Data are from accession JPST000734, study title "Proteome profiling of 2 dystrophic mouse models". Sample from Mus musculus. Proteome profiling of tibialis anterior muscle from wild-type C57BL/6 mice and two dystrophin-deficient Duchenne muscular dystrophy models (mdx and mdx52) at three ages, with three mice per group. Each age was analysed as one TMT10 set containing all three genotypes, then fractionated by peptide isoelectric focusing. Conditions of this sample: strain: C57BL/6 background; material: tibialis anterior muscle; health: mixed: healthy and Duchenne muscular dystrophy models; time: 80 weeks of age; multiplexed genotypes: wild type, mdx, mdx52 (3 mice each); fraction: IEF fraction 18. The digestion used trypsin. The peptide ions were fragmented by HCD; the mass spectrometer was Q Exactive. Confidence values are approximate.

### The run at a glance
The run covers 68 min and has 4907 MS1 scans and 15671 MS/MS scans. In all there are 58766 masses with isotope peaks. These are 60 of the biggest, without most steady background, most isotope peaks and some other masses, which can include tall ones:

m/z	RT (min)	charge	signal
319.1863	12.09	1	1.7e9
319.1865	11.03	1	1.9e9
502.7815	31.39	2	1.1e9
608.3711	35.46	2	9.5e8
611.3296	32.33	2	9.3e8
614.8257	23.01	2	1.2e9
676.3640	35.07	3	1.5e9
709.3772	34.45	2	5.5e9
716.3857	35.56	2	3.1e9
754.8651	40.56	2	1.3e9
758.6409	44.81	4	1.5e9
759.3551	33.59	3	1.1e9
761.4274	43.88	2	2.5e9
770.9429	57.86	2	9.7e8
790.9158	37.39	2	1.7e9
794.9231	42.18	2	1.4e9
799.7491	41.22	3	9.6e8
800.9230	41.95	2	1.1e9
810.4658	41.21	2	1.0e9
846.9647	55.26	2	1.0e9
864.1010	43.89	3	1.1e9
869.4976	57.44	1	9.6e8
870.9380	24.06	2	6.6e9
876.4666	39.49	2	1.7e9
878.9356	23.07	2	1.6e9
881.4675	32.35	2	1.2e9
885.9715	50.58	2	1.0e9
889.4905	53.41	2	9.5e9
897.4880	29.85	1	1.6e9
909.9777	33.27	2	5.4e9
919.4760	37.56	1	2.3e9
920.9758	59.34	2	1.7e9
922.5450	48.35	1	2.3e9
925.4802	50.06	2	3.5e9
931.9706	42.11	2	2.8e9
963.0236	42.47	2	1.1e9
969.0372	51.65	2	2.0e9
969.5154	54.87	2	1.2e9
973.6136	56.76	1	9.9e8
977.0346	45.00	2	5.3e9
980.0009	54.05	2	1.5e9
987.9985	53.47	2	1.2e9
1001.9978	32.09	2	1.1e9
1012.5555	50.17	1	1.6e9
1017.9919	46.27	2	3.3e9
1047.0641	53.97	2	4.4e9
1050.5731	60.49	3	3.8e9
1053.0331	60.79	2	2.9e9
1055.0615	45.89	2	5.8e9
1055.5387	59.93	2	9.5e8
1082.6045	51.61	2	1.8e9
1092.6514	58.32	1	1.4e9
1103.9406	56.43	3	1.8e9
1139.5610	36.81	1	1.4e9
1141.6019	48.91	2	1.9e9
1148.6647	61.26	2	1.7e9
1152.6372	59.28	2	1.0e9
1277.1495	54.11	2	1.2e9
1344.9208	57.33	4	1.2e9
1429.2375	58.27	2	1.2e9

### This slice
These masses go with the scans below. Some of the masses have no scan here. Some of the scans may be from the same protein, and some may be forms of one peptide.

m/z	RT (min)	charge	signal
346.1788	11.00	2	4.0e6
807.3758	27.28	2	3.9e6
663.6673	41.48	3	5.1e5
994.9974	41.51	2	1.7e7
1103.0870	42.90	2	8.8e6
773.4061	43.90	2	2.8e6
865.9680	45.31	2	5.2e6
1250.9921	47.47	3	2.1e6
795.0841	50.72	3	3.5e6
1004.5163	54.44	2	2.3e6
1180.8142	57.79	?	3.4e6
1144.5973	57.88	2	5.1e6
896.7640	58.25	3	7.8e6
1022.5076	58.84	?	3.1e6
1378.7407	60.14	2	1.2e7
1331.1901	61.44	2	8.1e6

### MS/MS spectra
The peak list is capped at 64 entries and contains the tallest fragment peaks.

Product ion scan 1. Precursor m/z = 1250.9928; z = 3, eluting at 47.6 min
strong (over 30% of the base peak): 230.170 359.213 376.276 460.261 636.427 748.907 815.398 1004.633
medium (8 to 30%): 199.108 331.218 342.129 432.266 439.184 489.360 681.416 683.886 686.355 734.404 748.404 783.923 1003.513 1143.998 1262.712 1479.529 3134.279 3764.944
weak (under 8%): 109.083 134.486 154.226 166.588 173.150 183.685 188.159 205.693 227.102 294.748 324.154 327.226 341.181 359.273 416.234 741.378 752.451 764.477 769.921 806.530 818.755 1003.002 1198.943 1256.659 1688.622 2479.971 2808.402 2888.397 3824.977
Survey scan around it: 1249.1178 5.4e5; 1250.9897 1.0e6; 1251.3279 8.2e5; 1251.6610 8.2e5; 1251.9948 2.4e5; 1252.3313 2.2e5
Assignments: 376.276 [y1 +K[+229.1629]], 489.360 [y2 +L], 636.427 [y3 +F], 806.530 [y5 +GI], 1004.633 [y7 +PT], 1262.712 [y9 +EE], 359.213 [b1 +[+229.1629]-Q[+0.9840]], 460.261 [b2 +T], 686.355 [b4 +PE], 815.398 [b5 +E], 683.886 [b8²⁺ +PPK[+229.1629]], 748.404 [b9²⁺ +E], 783.923 [b10²⁺ +A], 1003.002 [b14²⁺], 331.218 [a1], 432.266 [a2], 199.108 [internal TP], 227.102 [internal PE], 324.154 [internal EPP], 342.129 [internal PED], 439.184 [internal PPED], 681.416 [internal EPPK[+229.1629]], 752.451 [internal PPK[+229.1629]EA], 230.170 [intact tag], 748.907 [b9²⁺ iso1]
Proposed peptides: {"[+229.1629]-Q[+0.9840]TPEEPPK[+229.1629]EAPPEDQSPTAEEPTGIFLK[+229.1629]": "almost certain"}
From: Myosin-binding protein C, fast-type (Mybpc2, Q5XKE0)

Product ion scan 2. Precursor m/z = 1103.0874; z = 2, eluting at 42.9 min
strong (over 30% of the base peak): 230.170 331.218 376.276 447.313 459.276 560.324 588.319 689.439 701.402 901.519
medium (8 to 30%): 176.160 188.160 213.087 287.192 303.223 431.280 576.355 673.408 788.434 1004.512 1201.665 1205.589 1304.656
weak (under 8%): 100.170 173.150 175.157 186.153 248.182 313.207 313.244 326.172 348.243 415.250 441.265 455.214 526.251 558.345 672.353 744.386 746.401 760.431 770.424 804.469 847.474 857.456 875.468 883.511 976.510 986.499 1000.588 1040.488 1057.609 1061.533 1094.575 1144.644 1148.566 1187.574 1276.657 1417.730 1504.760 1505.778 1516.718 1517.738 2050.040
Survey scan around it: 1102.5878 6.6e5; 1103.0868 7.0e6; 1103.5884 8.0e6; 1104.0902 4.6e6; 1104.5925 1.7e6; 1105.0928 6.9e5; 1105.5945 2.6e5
Assignments: 376.276 [y1 +K[+229.1629]], 447.313 [y2 +A], 576.355 [y3 +E], 689.439 [y4 +L], 804.469 [y5 +D], 901.519 [y6 +P], 1000.588 [y7 +V], 1057.609 [y8 +G], 1144.644 [y9 +S], 1201.665 [y10 +G], 1417.730 [y12 +SE], 1504.760 [y13 +S], 331.218 [b1 +[+229.1629]-T], 459.276 [b2 +Q], 588.319 [b3 +E], 701.402 [b4 +I], 788.434 [b5 +S], 875.468 [b6 +S], 1004.512 [b7 +E], 1061.533 [b8 +G], 1148.566 [b9 +S], 1205.589 [b10 +G], 1304.656 [b11 +V], 558.345 [y3-H2O], 883.511 [y6-H2O], 441.265 [b2-H2O], 770.424 [b5-H2O], 857.456 [b6-H2O], 986.499 [b7-H2O], 1187.574 [b10-H2O], 303.223 [a1], 431.280 [a2], 560.324 [a3], 673.408 [a4], 847.474 [a6], 976.510 [a7], 1276.657 [a11], 1094.575 [precursor-NH3²⁺], 213.087 [internal PD], 326.172 [internal PDL], 455.214 [internal PDLE], 526.251 [internal PDLEA], 230.170 [intact tag]
Proposed peptides: {"[+229.1629]-TQEISSEGSGVPDLEAK[+229.1629]": "almost certain"}
From: EH domain-binding protein 1-like protein 1 (Ehbp1l1, Q99MS7)

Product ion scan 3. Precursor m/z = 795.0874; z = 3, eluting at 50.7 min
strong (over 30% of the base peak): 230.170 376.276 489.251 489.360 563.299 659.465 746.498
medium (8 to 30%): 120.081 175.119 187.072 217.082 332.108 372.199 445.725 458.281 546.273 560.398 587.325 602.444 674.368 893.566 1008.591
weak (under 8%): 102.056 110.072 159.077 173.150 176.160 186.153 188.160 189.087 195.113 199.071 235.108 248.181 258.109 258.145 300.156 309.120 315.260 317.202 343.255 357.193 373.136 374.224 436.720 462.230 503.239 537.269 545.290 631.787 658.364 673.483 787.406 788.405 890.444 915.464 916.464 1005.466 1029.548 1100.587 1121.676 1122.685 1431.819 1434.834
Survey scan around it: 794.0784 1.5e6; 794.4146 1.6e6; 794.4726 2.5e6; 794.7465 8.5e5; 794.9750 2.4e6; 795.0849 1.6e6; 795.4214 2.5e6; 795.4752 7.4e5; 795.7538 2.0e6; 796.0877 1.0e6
Assignments: 376.276 [y1 +K[+229.1629]], 489.360 [y2 +L], 602.444 [y3 +L], 659.465 [y4 +G], 746.498 [y5 +S], 893.566 [y6 +F], 1008.591 [y7 +D], 1121.676 [y8 +L], 674.368 [b5], 890.444 [b7 +SE], 445.725 [b7²⁺], 1005.466 [b8 +D], 503.239 [b8²⁺], 631.787 [b11²⁺ +AGE], 372.199 [b6-H2O²⁺], 436.720 [b7-H2O²⁺], 159.077 [internal DA-CO], 187.072 [internal DA], 189.087 [internal SE-CO], 199.071 [internal SE-H2O], 217.082 [internal SE], 235.108 [internal FS], 258.109 [internal AGE], 258.145 [internal SGL], 300.156 [internal GEL], 332.108 [internal SED], 373.136 [internal EDAG], 102.056 [imm. E], 120.081 [imm. F], 230.170 [intact tag], 1122.685 [y8 iso1]
Proposed peptides: {"SGDGK[+229.1629]SEDAGELDFSGLLK[+229.1629]": "almost certain"}
From: Myosin-binding protein C, fast-type (Mybpc2, Q5XKE0)

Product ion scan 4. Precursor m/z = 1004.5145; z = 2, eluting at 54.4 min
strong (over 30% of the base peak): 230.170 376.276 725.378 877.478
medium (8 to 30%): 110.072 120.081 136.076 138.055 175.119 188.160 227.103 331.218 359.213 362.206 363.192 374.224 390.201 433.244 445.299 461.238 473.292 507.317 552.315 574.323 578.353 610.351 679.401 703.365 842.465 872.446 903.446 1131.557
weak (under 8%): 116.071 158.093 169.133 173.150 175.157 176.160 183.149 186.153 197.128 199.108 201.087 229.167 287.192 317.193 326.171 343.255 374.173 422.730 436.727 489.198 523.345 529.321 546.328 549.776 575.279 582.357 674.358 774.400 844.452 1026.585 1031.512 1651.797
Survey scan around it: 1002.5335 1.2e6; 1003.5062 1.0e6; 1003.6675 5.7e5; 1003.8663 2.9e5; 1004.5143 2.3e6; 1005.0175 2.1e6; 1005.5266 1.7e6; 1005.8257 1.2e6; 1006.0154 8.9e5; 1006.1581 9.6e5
Assignments: 175.119 [y1 +R], 552.315 [y4 +YTL], 877.478 [y7 +PVE], 390.201 [b1 +[+229.1629]-C[+57.0215]], 461.238 [b2 +A], 574.323 [b3 +I], 703.365 [b4 +E], 774.400 [b5 +A], 903.446 [b6 +E], 1131.557 [b8 +LD], 158.093 [y1-NH3], 362.206 [a1], 433.244 [a2], 546.328 [a3], 326.171 [internal LDP], 136.076 [imm. Y], 230.170 [intact tag]
Proposed peptides: {"[+229.1629]-C[+57.0215]AIEAELDPVEYTLR": "almost certain"}
From: Ribonuclease P protein subunit p20 (Pop7, Q9DCH2)

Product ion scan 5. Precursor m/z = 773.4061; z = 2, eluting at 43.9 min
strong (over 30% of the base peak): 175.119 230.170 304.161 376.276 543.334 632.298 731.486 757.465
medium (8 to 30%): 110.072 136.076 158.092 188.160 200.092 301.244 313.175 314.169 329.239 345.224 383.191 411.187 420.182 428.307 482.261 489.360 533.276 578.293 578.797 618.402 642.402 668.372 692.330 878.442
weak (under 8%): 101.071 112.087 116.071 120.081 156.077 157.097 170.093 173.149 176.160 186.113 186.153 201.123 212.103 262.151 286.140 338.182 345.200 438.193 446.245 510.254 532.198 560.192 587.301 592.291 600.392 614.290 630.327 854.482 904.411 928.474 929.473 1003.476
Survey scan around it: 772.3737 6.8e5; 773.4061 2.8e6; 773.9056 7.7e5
Assignments: 175.119 [y1 +R], 345.224 [y3 +AV], 668.372 [y6 +PPE], 904.411 [y8 +PD[+23.9581]], 1003.476 [y9 +V], 329.239 [b1 +[+229.1629]-V], 428.307 [b2 +V], 543.334 [b3 +D], 642.402 [b4 +V], 878.442 [b6 +PD[+23.9581]], 158.092 [y1-NH3], 301.244 [a1], 314.169 [internal VDV], 560.192 [internal PD[+23.9581]PPE], 112.087 [imm. R-NH3], 230.170 [intact tag]
Proposed peptides: {"[+229.1629]-VVDVPDPPEAVR, carrying an aluminium ion in place of three protons (+23.958 Da) at an undetermined site": "highly likely"}
From: Myosin-binding protein C, fast-type (Mybpc2, Q5XKE0)

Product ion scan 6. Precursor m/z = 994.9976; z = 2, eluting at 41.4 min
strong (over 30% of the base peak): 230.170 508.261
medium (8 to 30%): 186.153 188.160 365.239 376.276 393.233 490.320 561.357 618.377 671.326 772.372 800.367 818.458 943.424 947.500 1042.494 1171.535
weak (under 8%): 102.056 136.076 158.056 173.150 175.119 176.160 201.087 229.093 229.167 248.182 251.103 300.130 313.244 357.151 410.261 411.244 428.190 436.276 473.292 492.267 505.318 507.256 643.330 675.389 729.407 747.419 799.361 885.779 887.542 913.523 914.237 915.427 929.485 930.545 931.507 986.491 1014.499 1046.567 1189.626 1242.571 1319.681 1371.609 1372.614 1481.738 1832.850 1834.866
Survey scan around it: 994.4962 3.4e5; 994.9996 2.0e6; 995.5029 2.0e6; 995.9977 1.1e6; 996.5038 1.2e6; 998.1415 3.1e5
Assignments: 376.276 [y1 +K[+229.1629]], 490.320 [y2 +N], 561.357 [y3 +A], 618.377 [y4 +G], 747.419 [y5 +E], 818.458 [y6 +A], 947.500 [y7 +E], 1046.567 [y8 +V], 1189.626 [y9 +E[+14.0157]], 1481.738 [y11 +YE], 393.233 [b1 +[+229.1629]-Y], 508.261 [b2 +D], 671.326 [b3 +Y], 800.367 [b4 +E], 943.424 [b5 +E[+14.0157]], 1042.494 [b6 +V], 1171.535 [b7 +E], 1242.571 [b8 +A], 1371.609 [b9 +E], 473.292 [y2-NH3], 729.407 [y5-H2O], 929.485 [y7-H2O], 365.239 [a1], 643.330 [a3], 772.372 [a4], 915.427 [a5], 1014.499 [a6], 986.491 [precursor-NH3²⁺], 201.087 [internal EA], 102.056 [imm. E], 136.076 [imm. Y], 230.170 [intact tag], 1372.614 [b9 iso1]
Proposed peptides: {"[+229.1629]-YDYEE[+14.0157]VEAEGANK[+229.1629]": "highly likely"}
From: Phosphoglucomutase-1 (Pgm1, Q9D0F9)

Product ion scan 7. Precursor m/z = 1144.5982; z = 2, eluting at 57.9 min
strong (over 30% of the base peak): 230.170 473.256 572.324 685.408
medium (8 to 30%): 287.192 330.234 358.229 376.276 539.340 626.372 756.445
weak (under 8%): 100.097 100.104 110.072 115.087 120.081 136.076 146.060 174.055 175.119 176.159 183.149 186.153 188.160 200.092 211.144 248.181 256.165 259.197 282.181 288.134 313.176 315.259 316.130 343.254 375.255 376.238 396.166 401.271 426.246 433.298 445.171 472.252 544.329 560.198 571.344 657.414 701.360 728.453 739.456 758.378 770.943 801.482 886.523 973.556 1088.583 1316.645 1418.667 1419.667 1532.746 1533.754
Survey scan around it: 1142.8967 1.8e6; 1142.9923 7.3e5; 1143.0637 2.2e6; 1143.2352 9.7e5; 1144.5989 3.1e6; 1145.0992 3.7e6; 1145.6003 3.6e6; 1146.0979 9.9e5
Assignments: 376.276 [y1 +K[+229.1629]], 539.340 [y2 +Y], 626.372 [y3 +S], 739.456 [y4 +L], 886.523 [y5 +F], 973.556 [y6 +S], 1088.583 [y7 +D], 1532.746 [y10 +PW[+31.9898]E], 287.192 [b1 +[+229.1629]-G], 358.229 [b2 +A], 473.256 [b3 +D], 572.324 [b4 +V], 685.408 [b5 +L], 756.445 [b6 +A], 1418.667 [y9-NH3], 259.197 [a1], 330.234 [a2], 544.329 [a4], 657.414 [a5], 728.453 [a6], 282.181 [internal LAP], 288.134 [internal PW[+31.9898]-CO], 316.130 [internal PW[+31.9898]], 445.171 [internal PW[+31.9898]E], 560.198 [internal PW[+31.9898]ED], 120.081 [imm. F], 136.076 [imm. Y], 230.170 [intact tag], 1419.667 [y9-NH3 iso1], 1533.754 [y10 iso1]
Proposed peptides: {"[+229.1629]-GADVLAPW[+31.9898]EDSFLSYK[+229.1629]": "highly likely"}
From: Protein prune homolog 2 (Prune2, Q52KR3)

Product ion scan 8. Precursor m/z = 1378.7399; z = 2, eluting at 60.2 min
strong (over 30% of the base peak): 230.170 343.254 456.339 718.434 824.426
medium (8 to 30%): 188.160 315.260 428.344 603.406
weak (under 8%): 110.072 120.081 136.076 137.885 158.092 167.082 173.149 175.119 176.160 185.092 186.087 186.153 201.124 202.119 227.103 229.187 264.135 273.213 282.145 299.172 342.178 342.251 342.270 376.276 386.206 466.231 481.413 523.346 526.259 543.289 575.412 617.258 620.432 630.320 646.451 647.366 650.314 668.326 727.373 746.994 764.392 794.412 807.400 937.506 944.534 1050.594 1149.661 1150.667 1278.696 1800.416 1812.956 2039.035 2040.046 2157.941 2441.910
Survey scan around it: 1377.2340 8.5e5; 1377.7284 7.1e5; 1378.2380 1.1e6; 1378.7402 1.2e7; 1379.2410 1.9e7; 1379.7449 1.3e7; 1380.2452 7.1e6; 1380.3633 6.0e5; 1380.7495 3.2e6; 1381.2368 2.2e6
Assignments: 175.119 [y1 +R], 543.289 [y5], 630.320 [y6 +S], 727.373 [y7 +P], 824.426 [y8 +P], 937.506 [y9 +L], 1050.594 [y10 +L], 1149.661 [y11 +V], 1278.696 [y12 +E], 1812.956 [y17], 2039.035 [y19 +PE], 343.254 [b1 +[+229.1629]-L], 456.339 [b2 +L], 603.406 [b3 +F], 718.434 [b4 +D], 944.534 [b6 +PE], 158.092 [y1-NH3], 342.178 [y3-NH3], 526.259 [y5-NH3], 807.400 [y8-NH3], 315.260 [a1], 428.344 [a2], 575.412 [a3], 167.082 [internal PS-H2O], 185.092 [internal PS], 186.087 [internal GQ], 227.103 [internal PE], 264.135 [internal PPS-H2O], 282.145 [internal PPS], 466.231 [internal PPSPS], 120.081 [imm. F], 136.076 [imm. Y], 230.170 [intact tag], 1150.667 [y11 iso1]
Proposed peptides: {"[+229.1629]-LLFDPESGQYVEVLLPPSPSPSR": "almost certain"}
From: Proline rich basic protein 1 (Prob1, A0A087WR45)

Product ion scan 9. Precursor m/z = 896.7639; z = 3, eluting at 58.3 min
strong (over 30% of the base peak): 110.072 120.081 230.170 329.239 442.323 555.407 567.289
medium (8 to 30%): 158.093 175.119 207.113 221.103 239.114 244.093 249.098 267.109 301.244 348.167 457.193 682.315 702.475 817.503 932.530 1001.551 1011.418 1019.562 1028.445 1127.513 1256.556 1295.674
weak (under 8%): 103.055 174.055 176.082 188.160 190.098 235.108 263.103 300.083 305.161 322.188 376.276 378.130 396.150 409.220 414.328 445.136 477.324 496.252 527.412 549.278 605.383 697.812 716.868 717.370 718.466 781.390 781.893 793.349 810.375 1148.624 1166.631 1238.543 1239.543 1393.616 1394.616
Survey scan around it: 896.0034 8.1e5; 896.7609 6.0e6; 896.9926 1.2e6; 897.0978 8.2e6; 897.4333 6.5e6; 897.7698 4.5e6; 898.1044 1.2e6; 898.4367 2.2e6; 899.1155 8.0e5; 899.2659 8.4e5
Assignments: 175.119 [y1 +R], 322.188 [y2 +F], 409.220 [y3 +S], 496.252 [y4 +S], 567.289 [y5 +A], 682.315 [y6 +D], 810.375 [y7 +Q], 1028.445 [y8 +W[+31.9898]], 1127.513 [y9 +V], 1256.556 [y10 +E], 1393.616 [y11 +H], 329.239 [b1 +[+229.1629]-V], 442.323 [b2 +L], 555.407 [b3 +I], 702.475 [b4 +F], 817.503 [b5 +D], 932.530 [b6 +D], 1019.562 [b7 +S], 1166.631 [b8 +F], 1295.674 [b9 +E], 716.868 [b10²⁺ +H], 781.390 [b11²⁺ +E], 158.093 [y1-NH3], 305.161 [y2-NH3], 549.278 [y5-H2O], 793.349 [y7-NH3], 1011.418 [y8-NH3], 1238.543 [y10-H2O], 1001.551 [b7-H2O], 1148.624 [b8-H2O], 301.244 [a1], 414.328 [a2], 527.412 [a3], 207.113 [internal SF-CO], 235.108 [internal SF], 239.114 [internal EH-CO], 244.093 [internal QD], 249.098 [internal EH-H2O], 263.103 [internal FD], 267.109 [internal EH], 378.130 [internal FDD], 396.150 [internal EHE], 110.072 [imm. H], 120.081 [imm. F], 230.170 [intact tag], 717.370 [b10²⁺ iso1], 781.893 [b11²⁺ iso1], 1239.543 [y10-H2O iso1], 1394.616 [y11 iso1]
Proposed peptides: {"[+229.1629]-VLIFDDSFEHEVW[+31.9898]QDASSFR": "highly likely"}
From: Aspartyl/asparaginyl beta-hydroxylase (Asph, Q8BSY0)

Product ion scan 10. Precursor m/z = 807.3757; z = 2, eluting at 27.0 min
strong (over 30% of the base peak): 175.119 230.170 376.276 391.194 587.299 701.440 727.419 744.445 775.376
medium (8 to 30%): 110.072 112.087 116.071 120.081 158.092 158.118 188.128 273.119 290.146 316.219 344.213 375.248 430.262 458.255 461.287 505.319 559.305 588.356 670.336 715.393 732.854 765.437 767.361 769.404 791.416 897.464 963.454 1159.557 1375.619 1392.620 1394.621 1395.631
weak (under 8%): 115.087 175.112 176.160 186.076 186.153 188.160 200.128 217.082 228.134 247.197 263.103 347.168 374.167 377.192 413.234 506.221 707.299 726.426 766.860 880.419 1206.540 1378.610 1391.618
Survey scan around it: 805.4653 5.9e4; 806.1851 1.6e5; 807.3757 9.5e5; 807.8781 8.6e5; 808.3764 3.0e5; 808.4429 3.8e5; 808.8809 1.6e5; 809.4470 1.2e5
Assignments: 175.119 [y1 +R], 290.146 [y2 +D], 391.194 [y3 +T], 506.221 [y4 +N[+0.9840]], 880.419 [y7 +VQF], 344.213 [b1 +[+229.1629]-N], 458.255 [b2 +N], 587.299 [b3 +E], 158.092 [y1-NH3], 273.119 [y2-NH3], 374.167 [y3-NH3], 963.454 [y8-CH4SO], 670.336 [b4-CH4SO], 769.404 [b5-CH4SO], 897.464 [b6-CH4SO], 1159.557 [b8-CH4SO], 1206.540 [b8-NH3], 316.219 [a1], 430.262 [a2], 559.305 [a3], 775.376 [precursor-CH4SO²⁺], 112.087 [imm. R-NH3], 120.081 [imm. F], 230.170 [intact tag]
Proposed peptides: {"[+229.1629]-NNEM[+15.9949]VQFN[+0.9840]TDR": "almost certain"}
From: Myotilin (Myot, Q9JIF9)

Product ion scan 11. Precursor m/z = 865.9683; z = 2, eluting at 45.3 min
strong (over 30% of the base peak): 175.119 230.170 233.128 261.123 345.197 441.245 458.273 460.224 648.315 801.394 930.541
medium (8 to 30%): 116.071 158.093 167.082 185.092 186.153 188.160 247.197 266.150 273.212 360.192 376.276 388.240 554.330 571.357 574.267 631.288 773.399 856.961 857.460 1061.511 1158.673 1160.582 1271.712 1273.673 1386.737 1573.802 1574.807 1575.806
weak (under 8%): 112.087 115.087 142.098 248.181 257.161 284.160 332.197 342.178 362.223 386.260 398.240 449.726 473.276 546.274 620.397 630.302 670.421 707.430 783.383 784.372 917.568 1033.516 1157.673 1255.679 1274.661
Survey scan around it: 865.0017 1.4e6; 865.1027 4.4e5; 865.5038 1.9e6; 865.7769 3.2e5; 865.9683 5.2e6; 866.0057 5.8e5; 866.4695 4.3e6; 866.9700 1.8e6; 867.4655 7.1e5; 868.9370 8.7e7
Assignments: 175.119 [y1 +R], 458.273 [y4 +PSV], 571.357 [y5 +L], 670.421 [y6 +V], 930.541 [y8 +PY], 1157.673 [y10 +GK[+42.0106]], 1271.712 [y11 +N], 1386.737 [y12 +D], 345.197 [b1 +[+229.1629]-D], 460.224 [b2 +D], 574.267 [b3 +N], 631.288 [b4 +G], 801.394 [b5 +K[+42.0106]], 449.726 [b6²⁺ +P], 1061.511 [b7 +Y], 1160.582 [b8 +V], 1273.673 [b9 +L], 158.093 [y1-NH3], 257.161 [y2-NH3], 441.245 [y4-NH3], 554.330 [y5-NH3], 783.383 [b5-H2O], 784.372 [b5-NH3], 546.274 [a3], 773.399 [a5], 1033.516 [a7], 856.961 [precursor-H2O²⁺], 857.460 [precursor-NH3²⁺], 167.082 [internal PS-H2O], 185.092 [internal PS], 233.128 [internal PY-CO], 261.123 [internal PY], 266.150 [internal PSV-H2O], 284.160 [internal PSV], 342.178 [internal NGK[+42.0106]], 360.192 [internal PYV], 473.276 [internal PYVL], 112.087 [imm. R-NH3], 230.170 [intact tag], 1158.673 [y10 iso1]
Proposed peptides: {"[+229.1629]-DDNGK[+42.0106]PYVLPSVR": "highly likely"}
From: Aspartate aminotransferase, mitochondrial (Got2, P05202)

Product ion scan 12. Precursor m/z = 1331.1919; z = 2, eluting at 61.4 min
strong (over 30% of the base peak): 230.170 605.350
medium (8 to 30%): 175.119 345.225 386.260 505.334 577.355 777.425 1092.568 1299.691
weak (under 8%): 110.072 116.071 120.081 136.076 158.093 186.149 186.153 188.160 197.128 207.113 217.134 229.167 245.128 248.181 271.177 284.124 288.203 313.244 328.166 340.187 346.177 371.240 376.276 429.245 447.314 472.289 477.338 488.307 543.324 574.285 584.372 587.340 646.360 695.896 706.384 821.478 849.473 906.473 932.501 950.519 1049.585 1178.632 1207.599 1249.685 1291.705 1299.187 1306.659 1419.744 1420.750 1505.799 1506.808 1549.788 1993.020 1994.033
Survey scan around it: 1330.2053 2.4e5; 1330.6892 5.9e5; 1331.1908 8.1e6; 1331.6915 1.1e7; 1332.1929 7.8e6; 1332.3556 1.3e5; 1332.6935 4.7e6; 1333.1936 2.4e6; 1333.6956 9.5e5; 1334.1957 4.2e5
Assignments: 175.119 [y1 +R], 288.203 [y2 +L], 605.350 [b2 +[+229.1629]-FK[+100.0160]], 849.473 [b4 +PF], 950.519 [b5 +T], 1049.585 [b6 +V], 1178.632 [b7 +E], 1291.705 [b8 +I], 1505.799 [b10 +VD], 158.093 [y1-NH3], 271.177 [y2-NH3], 371.240 [y3-CH4SO], 472.289 [y4-CH4SO], 543.324 [y5-CH4SO], 706.384 [y6-CH4SO], 777.425 [y7-CH4SO], 906.473 [y8-CH4SO], 1092.568 [y10-CH4SO], 1207.599 [y11-CH4SO], 1306.659 [y12-CH4SO], 1419.744 [y13-CH4SO], 1993.020 [y18-CH4SO], 587.340 [b2-H2O], 932.501 [b5-H2O], 577.355 [a2], 821.478 [a4], 1299.187 [precursor-CH4SO²⁺], 328.166 [internal PFT-H2O], 346.177 [internal PFT], 574.285 [internal K[+100.0160]PFT], 120.081 [imm. F], 136.076 [imm. Y], 230.170 [intact tag], 1420.750 [y13-CH4SO iso1], 1506.808 [b10 iso1], 1994.033 [y18-CH4SO iso1]
Proposed peptides: {"[+229.1629]-FK[+100.0160]PFTVEIVDSVEAYATM[+15.9949]LR": "about even"}
From: Phosphoglucomutase-1 (Pgm1, Q9D0F9), if the peptide is right

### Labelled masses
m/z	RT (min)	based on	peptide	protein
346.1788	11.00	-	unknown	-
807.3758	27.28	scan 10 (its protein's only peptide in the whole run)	[+229.1629]-NNEM[+15.9949]VQFN[+0.9840]TDR	Myot (rests on one peptide)
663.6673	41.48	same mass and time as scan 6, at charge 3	[+229.1629]-YDYEE[+14.0157]VEAEGANK[+229.1629]	Pgm1
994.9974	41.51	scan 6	[+229.1629]-YDYEE[+14.0157]VEAEGANK[+229.1629]	Pgm1
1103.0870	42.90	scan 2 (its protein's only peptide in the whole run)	[+229.1629]-TQEISSEGSGVPDLEAK[+229.1629]	Ehbp1l1 (rests on one peptide)
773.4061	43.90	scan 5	[+229.1629]-VVDVPDPPEAVR with an aluminium ion in place of three protons (+23.958 Da); the site is not settled	Mybpc2
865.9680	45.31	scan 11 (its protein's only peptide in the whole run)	[+229.1629]-DDNGK[+42.0106]PYVLPSVR	Got2 (rests on one peptide)
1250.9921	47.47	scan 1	[+229.1629]-Q[+0.9840]TPEEPPK[+229.1629]EAPPEDQSPTAEEPTGIFLK[+229.1629]	Mybpc2
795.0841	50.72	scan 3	SGDGK[+229.1629]SEDAGELDFSGLLK[+229.1629]	Mybpc2
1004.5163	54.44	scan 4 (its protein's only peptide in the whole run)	[+229.1629]-C[+57.0215]AIEAELDPVEYTLR	Pop7 (rests on one peptide)
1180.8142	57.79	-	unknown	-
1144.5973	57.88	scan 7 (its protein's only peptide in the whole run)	[+229.1629]-GADVLAPW[+31.9898]EDSFLSYK[+229.1629]	Prune2 (rests on one peptide)
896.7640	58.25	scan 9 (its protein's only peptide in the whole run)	[+229.1629]-VLIFDDSFEHEVW[+31.9898]QDASSFR	Asph (rests on one peptide)
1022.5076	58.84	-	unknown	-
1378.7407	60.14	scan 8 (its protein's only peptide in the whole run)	[+229.1629]-LLFDPESGQYVEVLLPPSPSPSR	Prob1 (rests on one peptide)
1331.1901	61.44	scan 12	[+229.1629]-FK[+100.0160]PFTVEIVDSVEAYATM[+15.9949]LR (only a guess)	Pgm1, if the peptide is right

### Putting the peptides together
- Scans 1, 3 and 5: 3 peptides of Myosin-binding protein C, fast-type (Mybpc2, Q5XKE0). These scans cover residues 25-52, 167-185 and 630-641 of its 1136 residues.